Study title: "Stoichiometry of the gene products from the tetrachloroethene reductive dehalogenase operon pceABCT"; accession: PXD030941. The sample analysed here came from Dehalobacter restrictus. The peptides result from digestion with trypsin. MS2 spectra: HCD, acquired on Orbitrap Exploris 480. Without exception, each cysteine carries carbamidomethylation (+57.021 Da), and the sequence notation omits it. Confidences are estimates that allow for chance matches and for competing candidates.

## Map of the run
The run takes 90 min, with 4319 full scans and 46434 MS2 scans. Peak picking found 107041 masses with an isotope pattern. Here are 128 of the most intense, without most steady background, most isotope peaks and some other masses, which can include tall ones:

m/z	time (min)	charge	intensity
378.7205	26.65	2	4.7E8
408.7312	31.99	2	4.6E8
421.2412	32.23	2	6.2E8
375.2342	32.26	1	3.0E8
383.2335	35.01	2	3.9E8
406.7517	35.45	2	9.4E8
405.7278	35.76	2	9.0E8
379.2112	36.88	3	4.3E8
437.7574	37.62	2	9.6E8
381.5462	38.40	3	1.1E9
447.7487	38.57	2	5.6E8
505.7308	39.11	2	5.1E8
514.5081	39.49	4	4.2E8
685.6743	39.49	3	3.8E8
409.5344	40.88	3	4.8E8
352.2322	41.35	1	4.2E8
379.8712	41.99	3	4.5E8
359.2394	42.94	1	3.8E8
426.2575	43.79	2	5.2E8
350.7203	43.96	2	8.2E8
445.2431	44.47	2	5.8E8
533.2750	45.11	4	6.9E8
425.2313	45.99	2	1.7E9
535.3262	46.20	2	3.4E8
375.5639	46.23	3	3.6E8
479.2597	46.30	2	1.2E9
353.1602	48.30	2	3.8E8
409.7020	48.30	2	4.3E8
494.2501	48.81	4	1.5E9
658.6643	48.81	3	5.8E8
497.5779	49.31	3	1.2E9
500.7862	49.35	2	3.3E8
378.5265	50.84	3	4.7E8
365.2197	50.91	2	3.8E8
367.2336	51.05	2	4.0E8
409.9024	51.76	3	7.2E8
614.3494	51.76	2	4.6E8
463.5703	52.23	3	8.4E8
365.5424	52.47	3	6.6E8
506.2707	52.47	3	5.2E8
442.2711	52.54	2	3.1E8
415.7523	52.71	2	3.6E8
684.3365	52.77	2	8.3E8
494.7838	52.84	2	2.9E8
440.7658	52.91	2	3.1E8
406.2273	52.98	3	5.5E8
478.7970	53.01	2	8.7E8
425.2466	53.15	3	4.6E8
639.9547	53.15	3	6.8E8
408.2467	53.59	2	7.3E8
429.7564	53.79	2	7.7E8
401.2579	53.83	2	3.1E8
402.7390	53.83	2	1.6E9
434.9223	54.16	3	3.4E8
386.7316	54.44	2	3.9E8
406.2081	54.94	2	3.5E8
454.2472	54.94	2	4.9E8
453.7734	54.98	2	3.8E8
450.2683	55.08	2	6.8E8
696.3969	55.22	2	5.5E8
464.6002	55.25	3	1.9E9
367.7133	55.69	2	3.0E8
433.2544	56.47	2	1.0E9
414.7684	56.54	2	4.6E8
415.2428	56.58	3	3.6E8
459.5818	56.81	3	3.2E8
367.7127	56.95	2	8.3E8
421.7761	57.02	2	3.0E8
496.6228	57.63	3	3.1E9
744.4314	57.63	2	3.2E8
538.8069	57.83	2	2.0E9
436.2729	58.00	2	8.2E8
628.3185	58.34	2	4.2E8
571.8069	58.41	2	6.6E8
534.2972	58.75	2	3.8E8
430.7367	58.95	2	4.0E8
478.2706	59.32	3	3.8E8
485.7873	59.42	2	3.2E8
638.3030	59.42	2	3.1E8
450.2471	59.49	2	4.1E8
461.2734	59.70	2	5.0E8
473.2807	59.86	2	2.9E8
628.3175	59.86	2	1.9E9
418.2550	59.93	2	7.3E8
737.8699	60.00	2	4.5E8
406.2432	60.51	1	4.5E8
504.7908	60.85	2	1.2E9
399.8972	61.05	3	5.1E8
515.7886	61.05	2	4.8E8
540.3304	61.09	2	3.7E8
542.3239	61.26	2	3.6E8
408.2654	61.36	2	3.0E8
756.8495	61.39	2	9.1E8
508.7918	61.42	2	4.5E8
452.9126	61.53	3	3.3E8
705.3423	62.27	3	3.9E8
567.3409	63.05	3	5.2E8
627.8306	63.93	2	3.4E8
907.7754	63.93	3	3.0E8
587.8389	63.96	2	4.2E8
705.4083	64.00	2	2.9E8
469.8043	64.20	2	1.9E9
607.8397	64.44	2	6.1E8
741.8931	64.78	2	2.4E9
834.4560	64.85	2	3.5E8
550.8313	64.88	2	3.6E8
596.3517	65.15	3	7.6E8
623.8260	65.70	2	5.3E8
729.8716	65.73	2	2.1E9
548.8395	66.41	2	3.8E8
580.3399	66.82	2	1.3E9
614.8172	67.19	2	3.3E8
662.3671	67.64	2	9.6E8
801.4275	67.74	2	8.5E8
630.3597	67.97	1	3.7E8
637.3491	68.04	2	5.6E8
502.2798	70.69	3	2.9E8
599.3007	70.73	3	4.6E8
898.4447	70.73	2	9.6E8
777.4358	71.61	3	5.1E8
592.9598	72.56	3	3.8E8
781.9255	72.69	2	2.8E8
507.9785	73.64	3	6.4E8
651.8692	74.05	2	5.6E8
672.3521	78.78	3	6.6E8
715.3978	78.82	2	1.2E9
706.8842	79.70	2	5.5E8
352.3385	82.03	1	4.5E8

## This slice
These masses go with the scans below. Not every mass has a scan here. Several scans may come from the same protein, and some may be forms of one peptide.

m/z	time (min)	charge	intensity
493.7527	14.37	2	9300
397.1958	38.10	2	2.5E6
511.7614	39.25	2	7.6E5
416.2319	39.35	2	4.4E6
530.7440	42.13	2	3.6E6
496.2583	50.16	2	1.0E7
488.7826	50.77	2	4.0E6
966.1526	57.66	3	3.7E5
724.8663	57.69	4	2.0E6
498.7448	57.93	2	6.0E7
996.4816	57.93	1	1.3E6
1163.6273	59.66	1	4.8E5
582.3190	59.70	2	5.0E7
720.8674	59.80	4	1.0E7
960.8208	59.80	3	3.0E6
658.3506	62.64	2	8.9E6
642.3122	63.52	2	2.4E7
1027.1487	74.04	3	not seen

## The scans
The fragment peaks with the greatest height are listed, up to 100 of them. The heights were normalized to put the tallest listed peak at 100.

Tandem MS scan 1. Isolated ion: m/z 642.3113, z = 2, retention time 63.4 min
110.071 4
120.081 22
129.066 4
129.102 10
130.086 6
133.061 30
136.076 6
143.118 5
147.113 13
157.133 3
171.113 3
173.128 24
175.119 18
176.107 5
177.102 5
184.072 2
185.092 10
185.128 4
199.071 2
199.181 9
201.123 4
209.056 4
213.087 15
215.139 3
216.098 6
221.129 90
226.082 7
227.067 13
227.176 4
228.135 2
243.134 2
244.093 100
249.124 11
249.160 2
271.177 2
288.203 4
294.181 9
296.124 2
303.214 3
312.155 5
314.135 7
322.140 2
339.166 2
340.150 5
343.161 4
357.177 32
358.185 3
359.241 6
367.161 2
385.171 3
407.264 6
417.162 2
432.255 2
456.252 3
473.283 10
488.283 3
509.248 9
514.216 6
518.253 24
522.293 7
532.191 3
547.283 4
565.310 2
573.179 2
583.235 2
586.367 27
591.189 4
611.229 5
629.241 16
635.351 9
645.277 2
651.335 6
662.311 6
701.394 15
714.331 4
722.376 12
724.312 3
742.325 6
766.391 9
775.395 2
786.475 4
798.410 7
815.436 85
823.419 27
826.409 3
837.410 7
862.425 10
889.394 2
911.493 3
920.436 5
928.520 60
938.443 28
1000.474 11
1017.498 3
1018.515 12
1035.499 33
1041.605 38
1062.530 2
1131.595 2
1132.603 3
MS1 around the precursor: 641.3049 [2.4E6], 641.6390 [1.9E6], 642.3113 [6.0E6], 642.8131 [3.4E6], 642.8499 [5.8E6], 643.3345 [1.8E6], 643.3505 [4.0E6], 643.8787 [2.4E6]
Top hit: TFPDTAEDLFK (confidence 99%)
Protein: Pyruvate:ferredoxin oxidoreductase (nifJ, A0A857DFJ8)
Peak assignments: 120.08 is imm. F; 129.10 is y1-H2O; 130.09 is y1-NH3; 147.11 is y1; 221.13 is a2; 249.12 is b2; 294.18 is y2; 296.12 is int(PDT-H2O); 314.14 is int(PDT); 385.17 is int(PDTA); 407.26 is y3; 417.16 is int(DTAE); 509.25 is y9-H2O++; 514.22 is int(PDTAE); 518.25 is y9++; 522.29 is y4; 629.24 is int(PDTAED); 651.34 is y5; 722.38 is y6; 823.42 is y7; 920.44 is y8-H2O; 938.44 is y8; 1017.50 is y9-H2O; 1035.50 is y9
Probably co-isolated: DQLINDINALR, 2+, precursor 642.85. Ions: 175.12 is y1; 244.09 is b2; 288.20 is y2; 357.18 is b3; 359.24 is y3; 473.28 is y4; 586.37 is y5; 701.39 is y6; 815.44 is y7; 928.52 is y8; 1041.61 is y9

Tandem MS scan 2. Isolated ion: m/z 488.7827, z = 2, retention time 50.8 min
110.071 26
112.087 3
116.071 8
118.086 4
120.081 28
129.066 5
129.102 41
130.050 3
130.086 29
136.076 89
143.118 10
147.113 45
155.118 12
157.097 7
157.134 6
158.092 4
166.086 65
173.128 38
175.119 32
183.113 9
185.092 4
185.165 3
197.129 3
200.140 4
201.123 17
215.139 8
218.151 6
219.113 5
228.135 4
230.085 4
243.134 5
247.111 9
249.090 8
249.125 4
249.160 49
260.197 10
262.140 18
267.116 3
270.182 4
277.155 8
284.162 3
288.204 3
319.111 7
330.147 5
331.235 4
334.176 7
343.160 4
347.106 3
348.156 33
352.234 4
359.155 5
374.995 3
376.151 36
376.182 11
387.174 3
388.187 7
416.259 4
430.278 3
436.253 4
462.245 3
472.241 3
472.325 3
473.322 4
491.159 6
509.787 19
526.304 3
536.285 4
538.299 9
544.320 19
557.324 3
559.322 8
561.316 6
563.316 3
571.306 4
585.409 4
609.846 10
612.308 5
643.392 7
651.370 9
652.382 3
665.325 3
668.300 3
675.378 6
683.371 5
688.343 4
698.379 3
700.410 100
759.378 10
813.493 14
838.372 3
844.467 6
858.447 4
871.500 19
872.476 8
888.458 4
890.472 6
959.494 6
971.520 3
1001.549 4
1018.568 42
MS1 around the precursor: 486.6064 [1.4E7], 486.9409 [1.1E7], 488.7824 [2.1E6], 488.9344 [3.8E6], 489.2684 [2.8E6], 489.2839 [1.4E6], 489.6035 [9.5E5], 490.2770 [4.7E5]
Top hit: YLGVQQIR (confidence 99%)
Protein: Pyruvate:ferredoxin oxidoreductase (nifJ, A0A857DFJ8)
Peak assignments: 112.09 is imm. R-NH3; 136.08 is imm. Y; 158.09 is y1-NH3; 175.12 is y1; 249.16 is a2; 270.18 is int(LGV); 277.16 is b2; 288.20 is y2; 334.18 is b3; 416.26 is y3; 544.32 is y4; 643.39 is y5; 700.41 is y6; 813.49 is y7

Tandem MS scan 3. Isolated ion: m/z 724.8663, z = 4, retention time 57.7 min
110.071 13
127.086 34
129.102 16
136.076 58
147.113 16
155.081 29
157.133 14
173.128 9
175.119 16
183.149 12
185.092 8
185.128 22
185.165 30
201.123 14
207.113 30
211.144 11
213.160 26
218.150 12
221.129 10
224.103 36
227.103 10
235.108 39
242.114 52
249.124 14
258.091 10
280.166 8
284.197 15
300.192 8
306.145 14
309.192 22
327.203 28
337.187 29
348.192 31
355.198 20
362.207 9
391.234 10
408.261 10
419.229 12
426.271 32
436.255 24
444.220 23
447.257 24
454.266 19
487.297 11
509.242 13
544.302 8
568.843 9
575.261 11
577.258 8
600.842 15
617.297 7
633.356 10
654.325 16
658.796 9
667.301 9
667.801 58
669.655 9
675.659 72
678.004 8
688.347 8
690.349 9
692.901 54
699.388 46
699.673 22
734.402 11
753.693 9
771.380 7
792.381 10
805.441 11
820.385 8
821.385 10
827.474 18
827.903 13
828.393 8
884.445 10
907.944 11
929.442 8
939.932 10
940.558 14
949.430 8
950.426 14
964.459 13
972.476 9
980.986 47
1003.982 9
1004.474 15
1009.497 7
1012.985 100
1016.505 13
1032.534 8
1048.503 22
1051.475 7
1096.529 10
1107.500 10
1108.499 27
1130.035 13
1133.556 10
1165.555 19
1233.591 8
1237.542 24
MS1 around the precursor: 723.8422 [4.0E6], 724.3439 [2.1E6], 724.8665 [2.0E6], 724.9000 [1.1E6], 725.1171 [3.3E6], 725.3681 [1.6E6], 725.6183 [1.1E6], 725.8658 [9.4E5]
Top hit: GPSLVIAYAPCINHGIHSGM(+15.99)ATSVTQAK (confidence 99%)
Protein: Pyruvate:ferredoxin oxidoreductase (nifJ, A0A857DFJ8)
Peak assignments: 110.07 is imm. H; 127.09 is a2; 129.10 is y1-H2O; 136.08 is imm. Y; 147.11 is y1; 155.08 is b2; 157.13 is int(IA-CO); 185.09 is int(PS); 185.13 is int(IA); 185.17 is int(LV-CO); 201.12 is y2-NH3; 207.11 is int(AY-CO); 213.16 is int(LV); 218.15 is y2; 224.10 is b3-H2O; 235.11 is int(AY); 242.11 is b3; 258.09 is int(PC); 284.20 is int(VIA); 300.19 is int(SLV); 306.15 is int(AYA); 327.20 is a4; 337.19 is b4-H2O; 348.19 is int(IAY); 355.20 is b4; 419.23 is int(IAYA); 426.27 is a5; 436.26 is b5-H2O; 447.26 is y4; 454.27 is b5; 617.30 is y12++; 633.36 is y6; 675.66 is y19+++; 734.40 is y7; 753.69 is y21+++; 805.44 is y8; 827.90 is y16++; 884.45 is y17++; 964.46 is y18++; 980.99 is y19-CH4SO++; 1003.98 is y19-H2O++; 1004.47 is y19-NH3++; 1009.50 is y10; 1012.99 is y19++; 1016.51 is y20-CH4SO++; 1032.53 is y11-CH4SO; 1048.50 is y20++; 1096.53 is y11; 1130.04 is y21++; 1133.56 is y22-CH4SO++; 1165.56 is y22++; 1233.59 is y12

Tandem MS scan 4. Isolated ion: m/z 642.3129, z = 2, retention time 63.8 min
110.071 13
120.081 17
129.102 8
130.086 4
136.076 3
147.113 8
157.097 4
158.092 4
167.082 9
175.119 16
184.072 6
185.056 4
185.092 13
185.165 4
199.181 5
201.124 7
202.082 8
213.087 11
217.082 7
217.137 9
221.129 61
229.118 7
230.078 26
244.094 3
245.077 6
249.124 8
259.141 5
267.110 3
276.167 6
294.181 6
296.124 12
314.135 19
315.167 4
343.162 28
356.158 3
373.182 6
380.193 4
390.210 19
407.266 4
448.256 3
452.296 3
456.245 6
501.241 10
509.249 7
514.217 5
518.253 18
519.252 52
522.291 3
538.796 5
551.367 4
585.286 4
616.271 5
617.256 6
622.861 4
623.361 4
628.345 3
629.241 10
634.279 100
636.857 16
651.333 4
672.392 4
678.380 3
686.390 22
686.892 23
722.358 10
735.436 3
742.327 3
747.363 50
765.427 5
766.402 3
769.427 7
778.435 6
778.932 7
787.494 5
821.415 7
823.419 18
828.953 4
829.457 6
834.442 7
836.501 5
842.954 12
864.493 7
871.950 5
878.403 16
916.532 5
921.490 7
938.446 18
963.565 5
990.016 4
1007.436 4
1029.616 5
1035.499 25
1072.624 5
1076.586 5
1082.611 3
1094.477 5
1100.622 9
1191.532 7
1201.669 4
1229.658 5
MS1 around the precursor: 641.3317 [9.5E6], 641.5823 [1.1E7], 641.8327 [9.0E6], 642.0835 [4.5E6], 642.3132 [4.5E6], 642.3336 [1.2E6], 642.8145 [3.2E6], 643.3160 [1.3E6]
Same precursor as scan 1 and at about the same time. Recurring here: scan 1's y2, y3, y4, y5, y7, y8, y9 and y9++.
Top hit: TFPDTAEDLFK (confidence 99%)
Protein: Pyruvate:ferredoxin oxidoreductase (nifJ, A0A857DFJ8)
Peak assignments: 120.08 is imm. F; 129.10 is y1-H2O; 130.09 is y1-NH3; 147.11 is y1; 221.13 is a2; 249.12 is b2; 294.18 is y2; 296.12 is int(PDT-H2O); 314.14 is int(PDT); 407.27 is y3; 509.25 is y9-H2O++; 514.22 is int(PDTAE); 518.25 is y9++; 522.29 is y4; 629.24 is int(PDTAED); 651.33 is y5; 823.42 is y7; 938.45 is y8; 1035.50 is y9
Probably co-isolated: NDLLEHVVRPVVPSEMLDENTR, 4+, precursor 641.33. Ions: 175.12 is y1; 230.08 is b2; 276.17 is y2; 343.16 is b3; 390.21 is y3; 456.25 is b4; 519.25 is y4; 585.29 is b5; 634.28 is y5; 747.36 is y6; 821.42 is b7; 878.40 is y7; 1076.59 is b9; 1094.48 is y9; 1191.53 is y10

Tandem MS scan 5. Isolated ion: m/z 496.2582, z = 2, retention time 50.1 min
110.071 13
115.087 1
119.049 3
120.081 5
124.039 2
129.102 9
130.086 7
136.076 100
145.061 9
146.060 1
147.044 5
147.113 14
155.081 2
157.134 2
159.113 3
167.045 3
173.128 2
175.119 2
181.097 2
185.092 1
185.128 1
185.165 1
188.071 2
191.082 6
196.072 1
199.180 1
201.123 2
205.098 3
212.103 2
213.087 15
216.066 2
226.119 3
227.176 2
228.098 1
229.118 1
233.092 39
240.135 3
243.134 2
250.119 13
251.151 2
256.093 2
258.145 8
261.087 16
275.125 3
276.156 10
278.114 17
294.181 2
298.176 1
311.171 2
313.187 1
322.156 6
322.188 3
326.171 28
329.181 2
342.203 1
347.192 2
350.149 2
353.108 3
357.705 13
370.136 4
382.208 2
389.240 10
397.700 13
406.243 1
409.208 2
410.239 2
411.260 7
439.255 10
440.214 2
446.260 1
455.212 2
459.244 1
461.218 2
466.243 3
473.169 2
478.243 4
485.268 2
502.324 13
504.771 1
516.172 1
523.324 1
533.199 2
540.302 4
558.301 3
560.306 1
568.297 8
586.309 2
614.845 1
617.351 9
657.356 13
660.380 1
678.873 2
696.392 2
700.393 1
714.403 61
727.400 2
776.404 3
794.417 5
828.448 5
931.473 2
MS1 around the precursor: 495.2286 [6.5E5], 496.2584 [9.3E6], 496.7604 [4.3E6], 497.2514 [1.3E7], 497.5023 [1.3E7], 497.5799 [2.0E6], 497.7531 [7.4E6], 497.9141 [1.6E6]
Top hit: YNPDLLEK (confidence 99%)
Protein: Pyruvate:ferredoxin oxidoreductase (nifJ, A0A857DFJ8)
Peak assignments: 129.10 is y1-H2O; 130.09 is y1-NH3; 136.08 is imm. Y; 147.11 is y1; 185.09 is int(PD-CO); 199.18 is int(LL-CO); 201.12 is int(DL-CO); 212.10 is int(NP); 213.09 is int(PD); 227.18 is int(LL); 229.12 is int(DL); 243.13 is int(LE); 250.12 is a2; 258.15 is y2-H2O; 261.09 is b2-NH3; 276.16 is y2; 278.11 is b2; 326.17 is int(PDL); 342.20 is int(DLL); 357.71 is y6++; 389.24 is y3; 439.26 is int(PDLL); 440.21 is int(NPDL); 473.17 is b4-NH3; 502.32 is y4; 568.30 is int(PDLLE); 617.35 is y5; 696.39 is y6-H2O; 714.40 is y6; 828.45 is y7

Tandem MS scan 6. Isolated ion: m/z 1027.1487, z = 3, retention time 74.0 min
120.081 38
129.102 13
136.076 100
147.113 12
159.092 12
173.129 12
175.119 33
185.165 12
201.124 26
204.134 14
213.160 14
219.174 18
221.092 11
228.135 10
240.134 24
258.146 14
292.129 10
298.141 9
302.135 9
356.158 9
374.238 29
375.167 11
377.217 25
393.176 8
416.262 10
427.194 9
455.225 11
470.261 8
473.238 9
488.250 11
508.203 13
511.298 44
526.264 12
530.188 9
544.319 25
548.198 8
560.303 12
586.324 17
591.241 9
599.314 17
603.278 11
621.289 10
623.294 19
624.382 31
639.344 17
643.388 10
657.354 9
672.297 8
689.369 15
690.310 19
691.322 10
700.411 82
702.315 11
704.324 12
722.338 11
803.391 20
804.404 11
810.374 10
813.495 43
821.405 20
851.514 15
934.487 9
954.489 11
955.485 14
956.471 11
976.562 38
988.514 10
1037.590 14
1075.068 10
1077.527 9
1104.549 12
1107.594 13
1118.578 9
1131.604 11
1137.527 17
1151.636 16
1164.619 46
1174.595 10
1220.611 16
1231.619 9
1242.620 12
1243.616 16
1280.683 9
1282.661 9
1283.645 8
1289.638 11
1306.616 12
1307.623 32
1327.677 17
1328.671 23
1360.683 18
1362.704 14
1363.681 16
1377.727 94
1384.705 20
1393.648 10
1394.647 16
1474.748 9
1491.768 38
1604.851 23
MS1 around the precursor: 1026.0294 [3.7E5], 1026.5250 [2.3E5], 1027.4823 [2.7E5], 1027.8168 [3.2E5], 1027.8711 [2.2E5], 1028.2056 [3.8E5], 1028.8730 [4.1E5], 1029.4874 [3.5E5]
Against scan 2, this peptide measures about 2102.87 Da heavier. Shared peaks include that scan's y1, y3, y4, y5, y6 and y7.
Top hit: GPTWANSLFEDNAEYGYGMYLGVQQIR (confidence 90%)
Protein: Pyruvate:ferredoxin oxidoreductase (nifJ, A0A857DFJ8)
Peak assignments: 120.08 is imm. F; 136.08 is imm. Y; 159.09 is imm. W; 175.12 is y1; 228.14 is a3; 416.26 is y3; 544.32 is y4; 643.39 is y5; 700.41 is y6; 810.37 is b8-NH3; 813.50 is y7; 956.47 is b9-H2O; 976.56 is y8; 1107.59 is y9; 1164.62 is y10; 1327.68 is y11; 1328.67 is y11 isotope; 1384.71 is y12

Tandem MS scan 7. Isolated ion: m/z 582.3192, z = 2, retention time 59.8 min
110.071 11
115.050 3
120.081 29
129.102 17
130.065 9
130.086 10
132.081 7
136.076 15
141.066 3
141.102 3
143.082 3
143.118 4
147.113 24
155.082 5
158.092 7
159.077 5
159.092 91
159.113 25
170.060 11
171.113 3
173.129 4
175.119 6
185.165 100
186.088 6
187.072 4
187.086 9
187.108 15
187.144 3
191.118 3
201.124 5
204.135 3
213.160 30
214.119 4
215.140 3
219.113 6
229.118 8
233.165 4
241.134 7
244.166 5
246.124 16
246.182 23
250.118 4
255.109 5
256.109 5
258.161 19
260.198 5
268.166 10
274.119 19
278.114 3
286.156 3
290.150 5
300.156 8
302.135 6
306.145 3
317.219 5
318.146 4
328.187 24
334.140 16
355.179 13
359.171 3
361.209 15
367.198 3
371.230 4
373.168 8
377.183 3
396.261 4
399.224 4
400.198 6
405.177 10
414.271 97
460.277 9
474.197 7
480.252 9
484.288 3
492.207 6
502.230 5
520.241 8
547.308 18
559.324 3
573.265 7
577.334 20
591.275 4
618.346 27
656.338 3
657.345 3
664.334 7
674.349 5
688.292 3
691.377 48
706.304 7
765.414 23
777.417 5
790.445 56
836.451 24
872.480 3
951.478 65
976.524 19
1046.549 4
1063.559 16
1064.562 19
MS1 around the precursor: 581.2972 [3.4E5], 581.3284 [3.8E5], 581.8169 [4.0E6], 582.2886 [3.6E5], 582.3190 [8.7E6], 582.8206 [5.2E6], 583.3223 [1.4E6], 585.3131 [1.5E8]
Top hit: VLDAFASVDVK (confidence 99%)
Protein: Pyruvate:ferredoxin oxidoreductase (nifJ, A0A857DFJ8)
Peak assignments: 120.08 is imm. F; 129.10 is y1-H2O; 130.09 is y1-NH3; 147.11 is y1; 185.17 is a2; 213.16 is b2; 246.18 is y2; 290.15 is int(AFA); 300.16 is int(LDA); 302.14 is int(SVD); 306.15 is int(FAS); 328.19 is b3; 334.14 is int(DAF); 361.21 is y3; 371.23 is a4; 377.18 is int(AFAS); 399.22 is b4; 405.18 is int(DAFA); 460.28 is y4; 547.31 is y5; 618.35 is y6; 765.41 is y7; 836.45 is y8; 951.48 is y9; 1046.55 is y10-H2O; 1064.56 is y10

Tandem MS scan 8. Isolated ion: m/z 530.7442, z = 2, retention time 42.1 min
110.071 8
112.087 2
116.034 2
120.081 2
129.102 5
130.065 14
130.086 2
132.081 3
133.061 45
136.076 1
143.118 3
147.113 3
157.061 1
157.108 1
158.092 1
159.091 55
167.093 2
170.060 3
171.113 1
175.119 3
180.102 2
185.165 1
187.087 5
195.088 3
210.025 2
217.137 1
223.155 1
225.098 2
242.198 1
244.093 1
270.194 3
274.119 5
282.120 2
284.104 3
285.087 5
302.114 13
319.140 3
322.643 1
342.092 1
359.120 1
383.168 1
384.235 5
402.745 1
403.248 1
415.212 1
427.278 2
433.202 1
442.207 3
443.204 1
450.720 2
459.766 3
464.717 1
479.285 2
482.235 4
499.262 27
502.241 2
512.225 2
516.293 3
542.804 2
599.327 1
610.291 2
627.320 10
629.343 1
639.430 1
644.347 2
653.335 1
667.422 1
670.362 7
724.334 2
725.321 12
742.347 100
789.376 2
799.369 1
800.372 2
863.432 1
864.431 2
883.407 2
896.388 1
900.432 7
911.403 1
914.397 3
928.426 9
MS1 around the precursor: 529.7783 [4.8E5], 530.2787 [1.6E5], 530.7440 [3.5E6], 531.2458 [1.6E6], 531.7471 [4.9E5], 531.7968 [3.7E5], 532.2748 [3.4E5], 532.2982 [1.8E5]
Top hit: RLNDQDWN (confidence 99%)
Protein: Pyruvate:ferredoxin oxidoreductase (nifJ, A0A857DFJ8)
Peak assignments: 112.09 is imm. R-NH3; 116.03 is y1-NH3; 133.06 is y1; 159.09 is imm. W; 242.20 is a2; 244.09 is int(DQ); 270.19 is b2; 302.11 is y2-NH3; 319.14 is y2; 359.12 is int(DQD); 384.24 is b3; 464.72 is b7++; 482.24 is b4-NH3; 499.26 is b4; 599.33 is a5; 610.29 is b5-NH3; 627.32 is b5; 724.33 is b6-H2O; 725.32 is b6-NH3; 742.35 is b6; 900.43 is a7; 911.40 is b7-NH3; 928.43 is b7

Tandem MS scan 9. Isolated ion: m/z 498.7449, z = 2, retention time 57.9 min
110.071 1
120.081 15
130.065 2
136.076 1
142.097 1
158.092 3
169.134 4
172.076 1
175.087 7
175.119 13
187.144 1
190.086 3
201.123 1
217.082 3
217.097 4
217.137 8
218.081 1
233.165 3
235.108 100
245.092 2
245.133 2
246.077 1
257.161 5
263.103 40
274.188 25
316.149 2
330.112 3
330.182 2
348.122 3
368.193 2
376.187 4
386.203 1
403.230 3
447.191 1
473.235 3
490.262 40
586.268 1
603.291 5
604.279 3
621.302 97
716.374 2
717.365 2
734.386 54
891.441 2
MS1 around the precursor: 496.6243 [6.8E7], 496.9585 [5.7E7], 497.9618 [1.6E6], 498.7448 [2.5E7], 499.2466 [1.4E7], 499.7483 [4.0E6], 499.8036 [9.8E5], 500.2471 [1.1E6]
Top hit: DFIMSEVR (confidence 99%)
Protein: Pyruvate:ferredoxin oxidoreductase (nifJ, A0A857DFJ8)
Peak assignments: 120.08 is imm. F; 158.09 is y1-NH3; 175.12 is y1; 217.08 is int(SE); 217.14 is int(IM-CO); 235.11 is a2; 245.09 is b2-H2O; 245.13 is int(IM); 257.16 is y2-NH3; 263.10 is b2; 274.19 is y2; 316.15 is int(SEV); 330.11 is int(MSE-H2O); 348.12 is int(MSE); 376.19 is b3; 386.20 is y3-NH3; 403.23 is y3; 447.19 is int(MSEV); 473.24 is y4-NH3; 490.26 is y4; 603.29 is y5-H2O; 604.28 is y5-NH3; 621.30 is y5; 716.37 is y6-H2O; 717.37 is y6-NH3; 734.39 is y6

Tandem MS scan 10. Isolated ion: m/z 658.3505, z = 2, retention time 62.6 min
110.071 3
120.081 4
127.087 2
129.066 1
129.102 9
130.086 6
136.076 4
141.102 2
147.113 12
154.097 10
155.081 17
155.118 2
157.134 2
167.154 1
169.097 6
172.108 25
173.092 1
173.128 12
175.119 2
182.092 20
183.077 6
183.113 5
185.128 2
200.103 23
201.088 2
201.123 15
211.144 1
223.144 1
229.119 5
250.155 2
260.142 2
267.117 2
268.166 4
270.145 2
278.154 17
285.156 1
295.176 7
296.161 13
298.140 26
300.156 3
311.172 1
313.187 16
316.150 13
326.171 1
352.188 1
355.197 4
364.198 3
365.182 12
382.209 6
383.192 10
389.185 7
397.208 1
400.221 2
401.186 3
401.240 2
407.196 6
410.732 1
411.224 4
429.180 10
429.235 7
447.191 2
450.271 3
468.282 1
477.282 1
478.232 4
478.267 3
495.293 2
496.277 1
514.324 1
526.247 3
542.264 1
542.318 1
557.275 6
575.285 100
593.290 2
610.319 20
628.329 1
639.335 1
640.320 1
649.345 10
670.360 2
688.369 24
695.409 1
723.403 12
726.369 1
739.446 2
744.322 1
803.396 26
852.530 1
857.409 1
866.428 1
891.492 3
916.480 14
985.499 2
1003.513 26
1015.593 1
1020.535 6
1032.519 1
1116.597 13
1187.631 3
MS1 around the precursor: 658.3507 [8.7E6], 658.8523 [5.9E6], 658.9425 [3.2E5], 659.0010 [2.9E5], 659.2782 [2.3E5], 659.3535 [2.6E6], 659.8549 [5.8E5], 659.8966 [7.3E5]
Top hit: QALSLDIPAEMK (confidence 99%)
Protein: Pyruvate:ferredoxin oxidoreductase (nifJ, A0A857DFJ8)
Peak assignments: 129.10 is y1-H2O; 130.09 is y1-NH3; 141.10 is int(PA-CO); 147.11 is y1; 157.13 is int(AL-CO); 169.10 is int(PA); 172.11 is a2; 173.09 is int(AE-CO); 173.13 is int(LS-CO); 182.09 is b2-H2O; 183.08 is b2-NH3; 183.11 is int(LS-H2O); 185.13 is int(AL); 200.10 is b2; 201.09 is int(AE); 201.12 is int(LS); 211.14 is int(IP); 229.12 is int(LD); 260.14 is y2-H2O; 278.15 is y2; 295.18 is b3-H2O; 296.16 is b3-NH3; 298.14 is int(PAE); 313.19 is b3; 316.15 is int(SLD); 326.17 is int(DIP); 382.21 is b4-H2O; 383.19 is b4-NH3; 389.19 is y3-H2O; 397.21 is int(DIPA); 400.22 is b4; 407.20 is y3; 411.22 is int(IPAE); 429.18 is int(PAEM); 429.24 is int(LSLD); 478.23 is y4; 495.29 is b5-H2O; 496.28 is b5-NH3; 557.28 is y5-H2O; 575.29 is y5; 610.32 is b6-H2O; 628.33 is b6; 649.35 is p-H2O++; 670.36 is y6-H2O; 688.37 is y6; 723.40 is b7-H2O; 803.40 is y7; 891.49 is b9-H2O; 916.48 is y8; 985.50 is y9-H2O; 1003.51 is y9; 1020.54 is b10-H2O; 1116.60 is y10; 1187.63 is y11

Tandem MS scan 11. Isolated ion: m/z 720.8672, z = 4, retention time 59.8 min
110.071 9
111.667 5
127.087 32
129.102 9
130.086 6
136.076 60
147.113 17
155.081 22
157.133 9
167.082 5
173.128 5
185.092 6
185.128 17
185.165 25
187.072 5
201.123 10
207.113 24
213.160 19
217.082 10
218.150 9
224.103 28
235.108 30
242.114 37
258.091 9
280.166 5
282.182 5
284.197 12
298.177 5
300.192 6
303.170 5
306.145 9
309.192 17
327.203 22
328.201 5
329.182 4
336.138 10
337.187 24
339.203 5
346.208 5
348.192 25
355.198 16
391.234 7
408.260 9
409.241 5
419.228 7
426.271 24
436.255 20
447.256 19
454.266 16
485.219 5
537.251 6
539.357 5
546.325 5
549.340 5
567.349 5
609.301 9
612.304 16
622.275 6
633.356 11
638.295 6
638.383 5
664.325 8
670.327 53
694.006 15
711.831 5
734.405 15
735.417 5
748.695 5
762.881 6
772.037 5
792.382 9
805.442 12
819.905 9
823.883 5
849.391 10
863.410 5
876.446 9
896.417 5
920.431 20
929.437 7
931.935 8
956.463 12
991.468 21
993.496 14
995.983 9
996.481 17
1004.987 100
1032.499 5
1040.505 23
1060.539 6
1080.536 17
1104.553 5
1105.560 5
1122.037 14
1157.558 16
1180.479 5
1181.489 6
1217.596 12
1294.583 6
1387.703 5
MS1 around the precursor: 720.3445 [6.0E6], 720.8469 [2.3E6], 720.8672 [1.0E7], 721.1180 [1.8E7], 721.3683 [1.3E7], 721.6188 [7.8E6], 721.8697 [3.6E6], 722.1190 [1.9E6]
Relative to scan 3, this peptide measures about 16.00 Da lighter. Shared peaks include scan 3's b4, b5, y1, y2, y4, y6, y7 and y8. Moved by the same mass, divided by the ion's charge: scan 3's y10 to 993.50, y11 to 1080.54, y12 to 1217.60, y12++ to 609.30, y16++ to 819.91.
Top hit: GPSLVIAYAPCINHGIHSGMATSVTQAK (confidence 99%)
Protein: Pyruvate:ferredoxin oxidoreductase (nifJ, A0A857DFJ8)
Peak assignments: 110.07 is imm. H; 127.09 is a2; 129.10 is y1-H2O; 130.09 is y1-NH3; 136.08 is imm. Y; 147.11 is y1; 155.08 is b2; 157.13 is int(IA-CO); 167.08 is int(PS-H2O); 185.09 is int(PS); 185.13 is int(IA); 185.17 is int(LV-CO); 201.12 is y2-NH3; 207.11 is int(AY-CO); 213.16 is int(LV); 218.15 is y2; 224.10 is b3-H2O; 235.11 is int(AY); 242.11 is b3; 258.09 is int(PC); 280.17 is int(PSL-H2O); 282.18 is int(SLV-H2O); 284.20 is int(VIA); 298.18 is int(PSL); 300.19 is int(SLV); 306.15 is int(AYA); 327.20 is a4; 329.18 is y3-NH3; 337.19 is b4-H2O; 346.21 is y3; 348.19 is int(IAY); 355.20 is b4; 419.23 is int(IAYA); 426.27 is a5; 436.26 is b5-H2O; 447.26 is y4; 454.27 is b5; 485.22 is int(PCIN); 539.36 is a6; 546.33 is y5; 549.34 is b6-H2O; 567.35 is b6; 609.30 is y12++; 622.28 is int(PCINH); 633.36 is y6; 638.38 is b7; 670.33 is y19+++; 694.01 is y20+++; 734.41 is y7; 762.88 is y15++; 772.04 is y22+++; 805.44 is y8; 819.91 is y16++; 876.45 is y17++; 956.46 is y18++; 993.50 is y10; 995.98 is y19-H2O++; 996.48 is y19-NH3++; 1004.99 is y19++; 1040.51 is y20++; 1080.54 is y11; 1122.04 is y21++; 1157.56 is y22++; 1217.60 is y12; 1387.70 is y14
Probably co-isolated: FGMLAAEETDLSR, 2+, precursor 720.35. Ions: 336.14 is b3; 849.39 is y7; 920.43 is y8; 991.47 is y9; 1104.55 is y10

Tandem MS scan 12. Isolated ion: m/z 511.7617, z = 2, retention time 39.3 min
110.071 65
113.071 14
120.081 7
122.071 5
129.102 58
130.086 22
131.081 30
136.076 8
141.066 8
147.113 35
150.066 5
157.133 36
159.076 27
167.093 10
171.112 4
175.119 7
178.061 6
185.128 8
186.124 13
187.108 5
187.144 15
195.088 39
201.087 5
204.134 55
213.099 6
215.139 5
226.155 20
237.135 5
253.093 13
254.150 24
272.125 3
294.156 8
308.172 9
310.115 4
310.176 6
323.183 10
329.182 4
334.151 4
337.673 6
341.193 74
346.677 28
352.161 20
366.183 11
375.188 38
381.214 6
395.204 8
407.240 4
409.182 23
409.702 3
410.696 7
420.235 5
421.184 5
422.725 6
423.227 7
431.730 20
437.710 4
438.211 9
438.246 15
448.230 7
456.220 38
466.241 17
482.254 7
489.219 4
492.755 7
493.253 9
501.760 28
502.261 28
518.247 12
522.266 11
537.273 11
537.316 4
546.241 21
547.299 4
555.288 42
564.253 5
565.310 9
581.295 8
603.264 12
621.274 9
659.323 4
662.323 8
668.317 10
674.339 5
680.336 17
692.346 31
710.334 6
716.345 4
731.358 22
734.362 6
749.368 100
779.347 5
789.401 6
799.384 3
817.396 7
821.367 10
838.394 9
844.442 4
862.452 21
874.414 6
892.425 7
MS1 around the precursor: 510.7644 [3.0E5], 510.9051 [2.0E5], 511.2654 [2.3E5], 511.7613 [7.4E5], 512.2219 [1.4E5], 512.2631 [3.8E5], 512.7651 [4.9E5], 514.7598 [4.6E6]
Top hit: AIQEAEAYK (confidence 80%) or anything else (confidence 20%)
Protein: Pyruvate:ferredoxin oxidoreductase (nifJ, A0A857DFJ8), if the peptide is right
Peak assignments: 129.10 is y1-H2O; 130.09 is y1-NH3; 136.08 is imm. Y; 147.11 is y1; 157.13 is a2; 185.13 is b2; 310.18 is y2; 381.21 is y3; 410.70 is y7-H2O++; 581.30 is y5; 710.33 is y6; 821.37 is y7-NH3; 838.39 is y7

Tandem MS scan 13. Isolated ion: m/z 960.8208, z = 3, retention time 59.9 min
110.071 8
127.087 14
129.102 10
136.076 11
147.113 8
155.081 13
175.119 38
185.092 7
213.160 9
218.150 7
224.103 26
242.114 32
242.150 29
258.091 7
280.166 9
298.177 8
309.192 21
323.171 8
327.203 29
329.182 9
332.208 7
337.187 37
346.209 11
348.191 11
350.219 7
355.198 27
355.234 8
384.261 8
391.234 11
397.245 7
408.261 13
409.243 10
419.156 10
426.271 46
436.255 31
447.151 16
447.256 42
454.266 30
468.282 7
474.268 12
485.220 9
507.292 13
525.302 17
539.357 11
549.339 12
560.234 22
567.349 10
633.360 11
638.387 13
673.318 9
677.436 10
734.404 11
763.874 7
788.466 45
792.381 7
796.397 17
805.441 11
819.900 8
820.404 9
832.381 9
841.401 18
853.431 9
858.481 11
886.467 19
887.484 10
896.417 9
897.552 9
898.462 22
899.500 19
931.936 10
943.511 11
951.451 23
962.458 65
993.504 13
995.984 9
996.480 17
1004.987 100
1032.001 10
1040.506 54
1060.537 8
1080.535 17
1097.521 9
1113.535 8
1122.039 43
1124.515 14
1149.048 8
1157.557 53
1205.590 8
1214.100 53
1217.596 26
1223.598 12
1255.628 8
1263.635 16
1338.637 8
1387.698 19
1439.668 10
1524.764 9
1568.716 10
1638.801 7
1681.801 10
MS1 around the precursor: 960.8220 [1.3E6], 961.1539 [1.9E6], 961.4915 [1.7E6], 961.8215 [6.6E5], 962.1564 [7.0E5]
Same neutral mass as scan 11, at another charge and at about the same time. Shared peaks include scan 11's y11, y12, y14, y16++, y19++, y20++, y21++ and y22++.
Top hit: GPSLVIAYAPCINHGIHSGMATSVTQAK (confidence 99%)
Protein: Pyruvate:ferredoxin oxidoreductase (nifJ, A0A857DFJ8)
Peak assignments: 110.07 is imm. H; 127.09 is a2; 129.10 is y1-H2O; 136.08 is imm. Y; 147.11 is y1; 155.08 is b2; 185.09 is int(PS); 213.16 is int(LV); 218.15 is y2; 224.10 is b3-H2O; 242.11 is b3; 258.09 is int(PC); 280.17 is int(PSL-H2O); 298.18 is int(PSL); 327.20 is a4; 329.18 is y3-NH3; 337.19 is b4-H2O; 346.21 is y3; 348.19 is int(IAY); 355.20 is b4; 397.25 is int(PSLV); 426.27 is a5; 436.26 is b5-H2O; 447.26 is y4; 454.27 is b5; 485.22 is int(PCIN); 539.36 is a6; 549.34 is b6-H2O; 567.35 is b6; 633.36 is y6; 638.39 is b7; 734.40 is y7; 805.44 is y8; 819.90 is y16++; 820.40 is y16++ isotope; 993.50 is y10; 995.98 is y19-H2O++; 996.48 is y19-NH3++; 1004.99 is y19++; 1032.00 is y20-NH3++; 1040.51 is y20++; 1080.54 is y11; 1113.54 is y21-NH3++; 1122.04 is y21++; 1149.05 is y22-NH3++; 1157.56 is y22++; 1205.59 is y23-NH3++; 1214.10 is y23++; 1217.60 is y12; 1263.64 is y24++; 1387.70 is y14; 1524.76 is y15; 1638.80 is y16

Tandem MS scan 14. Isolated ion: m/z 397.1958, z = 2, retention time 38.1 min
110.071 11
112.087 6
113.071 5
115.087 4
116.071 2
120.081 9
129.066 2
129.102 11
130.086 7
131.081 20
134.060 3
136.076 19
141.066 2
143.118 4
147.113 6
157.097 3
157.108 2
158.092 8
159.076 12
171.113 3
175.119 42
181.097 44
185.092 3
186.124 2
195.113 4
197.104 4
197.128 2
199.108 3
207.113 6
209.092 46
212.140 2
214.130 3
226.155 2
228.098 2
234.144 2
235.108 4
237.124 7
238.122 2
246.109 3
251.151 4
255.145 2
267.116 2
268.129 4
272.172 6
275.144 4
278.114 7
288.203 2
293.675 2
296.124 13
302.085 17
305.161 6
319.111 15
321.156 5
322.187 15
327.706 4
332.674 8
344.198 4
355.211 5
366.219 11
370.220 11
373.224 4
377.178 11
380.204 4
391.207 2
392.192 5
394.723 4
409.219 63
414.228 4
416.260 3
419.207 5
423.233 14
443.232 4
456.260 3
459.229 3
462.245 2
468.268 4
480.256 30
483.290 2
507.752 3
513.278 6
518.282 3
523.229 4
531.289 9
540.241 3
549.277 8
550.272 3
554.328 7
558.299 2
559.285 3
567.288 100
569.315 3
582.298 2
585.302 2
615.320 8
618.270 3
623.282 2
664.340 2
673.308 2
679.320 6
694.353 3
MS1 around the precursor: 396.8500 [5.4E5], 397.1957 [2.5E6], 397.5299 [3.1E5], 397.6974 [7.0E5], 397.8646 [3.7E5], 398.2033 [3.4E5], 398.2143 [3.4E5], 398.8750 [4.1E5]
Top hit: EPSASFR (confidence 98%)
Protein: Pyruvate:ferredoxin oxidoreductase (nifJ, A0A857DFJ8)
Peak assignments: 112.09 is imm. R-NH3; 120.08 is imm. F; 131.08 is int(SA-CO); 141.07 is int(SA-H2O); 157.10 is int(PS-CO); 157.11 is y1-H2O; 158.09 is y1-NH3; 159.08 is int(SA); 175.12 is y1; 185.09 is int(PS); 199.11 is a2; 207.11 is int(SF-CO); 209.09 is b2-H2O; 228.10 is int(SAS-H2O); 235.11 is int(SF); 246.11 is int(SAS); 275.14 is y5-H2O++; 296.12 is b3-H2O; 305.16 is y2-NH3; 322.19 is y2; 332.67 is y6++; 391.21 is y3-H2O; 392.19 is y3-NH3; 409.22 is y3; 462.25 is y4-H2O; 480.26 is y4; 549.28 is y5-H2O; 567.29 is y5; 664.34 is y6

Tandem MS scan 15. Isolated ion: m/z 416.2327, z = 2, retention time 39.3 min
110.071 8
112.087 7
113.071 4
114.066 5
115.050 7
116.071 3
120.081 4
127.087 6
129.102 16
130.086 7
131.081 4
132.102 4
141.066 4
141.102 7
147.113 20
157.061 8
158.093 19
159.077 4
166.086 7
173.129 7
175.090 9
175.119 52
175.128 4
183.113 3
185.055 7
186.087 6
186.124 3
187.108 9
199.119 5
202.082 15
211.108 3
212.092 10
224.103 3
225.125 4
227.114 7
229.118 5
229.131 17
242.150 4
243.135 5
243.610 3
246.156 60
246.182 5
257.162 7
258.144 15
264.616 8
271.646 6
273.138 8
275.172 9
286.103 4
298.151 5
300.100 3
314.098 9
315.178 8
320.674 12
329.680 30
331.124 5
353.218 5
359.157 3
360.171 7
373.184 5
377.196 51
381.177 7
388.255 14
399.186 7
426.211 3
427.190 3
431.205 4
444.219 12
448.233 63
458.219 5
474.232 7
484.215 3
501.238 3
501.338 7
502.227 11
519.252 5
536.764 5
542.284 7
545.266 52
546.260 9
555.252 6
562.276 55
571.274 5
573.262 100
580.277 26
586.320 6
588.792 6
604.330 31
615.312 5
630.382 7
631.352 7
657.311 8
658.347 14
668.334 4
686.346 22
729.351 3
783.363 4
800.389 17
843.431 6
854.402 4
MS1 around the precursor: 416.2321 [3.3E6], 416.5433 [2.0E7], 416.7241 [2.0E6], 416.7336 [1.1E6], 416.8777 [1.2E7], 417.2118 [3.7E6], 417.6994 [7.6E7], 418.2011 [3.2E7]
Top hit: SNELLQK (confidence 80%) or anything else (confidence 20%)
Protein: Pyruvate:ferredoxin oxidoreductase (nifJ, A0A857DFJ8), if the peptide is right
Peak assignments: 129.10 is y1-H2O; 130.09 is y1-NH3; 147.11 is y1; 185.06 is b2-NH3; 202.08 is b2; 257.16 is y2-H2O; 258.14 is y2-NH3; 275.17 is y2; 314.10 is b3-NH3; 331.12 is b3; 388.26 is y3; 501.34 is y4; 630.38 is y5

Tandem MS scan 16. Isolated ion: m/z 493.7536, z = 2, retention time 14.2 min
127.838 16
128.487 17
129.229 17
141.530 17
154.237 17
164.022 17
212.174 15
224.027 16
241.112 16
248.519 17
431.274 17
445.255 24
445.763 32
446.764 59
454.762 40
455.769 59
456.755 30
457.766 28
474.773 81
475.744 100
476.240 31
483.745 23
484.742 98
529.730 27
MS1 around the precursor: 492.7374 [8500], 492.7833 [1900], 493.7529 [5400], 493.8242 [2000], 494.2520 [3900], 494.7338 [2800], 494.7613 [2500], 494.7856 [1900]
Top hit: no reliable match

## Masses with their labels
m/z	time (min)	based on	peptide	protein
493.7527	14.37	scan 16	unknown	-
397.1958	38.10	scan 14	EPSASFR	nifJ
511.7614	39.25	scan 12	AIQEAEAYK (uncertain)	nifJ, if the peptide is right
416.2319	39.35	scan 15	SNELLQK (uncertain)	nifJ, if the peptide is right
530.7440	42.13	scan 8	RLNDQDWN	nifJ
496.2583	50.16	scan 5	YNPDLLEK	nifJ
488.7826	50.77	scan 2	YLGVQQIR	nifJ
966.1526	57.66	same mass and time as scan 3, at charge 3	GPSLVIAYAPCINHGIHSGM(+15.99)ATSVTQAK	nifJ
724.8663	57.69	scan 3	GPSLVIAYAPCINHGIHSGM(+15.99)ATSVTQAK	nifJ
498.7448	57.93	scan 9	DFIMSEVR	nifJ
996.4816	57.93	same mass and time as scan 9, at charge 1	DFIMSEVR	nifJ
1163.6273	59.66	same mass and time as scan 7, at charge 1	VLDAFASVDVK	nifJ
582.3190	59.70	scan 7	VLDAFASVDVK	nifJ
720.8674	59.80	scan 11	GPSLVIAYAPCINHGIHSGMATSVTQAK	nifJ
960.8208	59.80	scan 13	GPSLVIAYAPCINHGIHSGMATSVTQAK	nifJ
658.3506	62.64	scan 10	QALSLDIPAEMK	nifJ
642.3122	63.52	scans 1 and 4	TFPDTAEDLFK	nifJ
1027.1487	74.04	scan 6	GPTWANSLFEDNAEYGYGMYLGVQQIR	nifJ

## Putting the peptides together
- Scans 1, 2, 3, 4, 5, 6, 7, 8, 9, 10, 11, 13 and 14: 10 peptides of Pyruvate:ferredoxin oxidoreductase (nifJ, A0A857DFJ8). These scans cover residues 864-890, 899-910, 933-943, 1067-1094, 1107-1114, 1125-1139, 1146-1156 and 1171-1178 of its 1178 residues. Scans 12 and 15 may belong here too.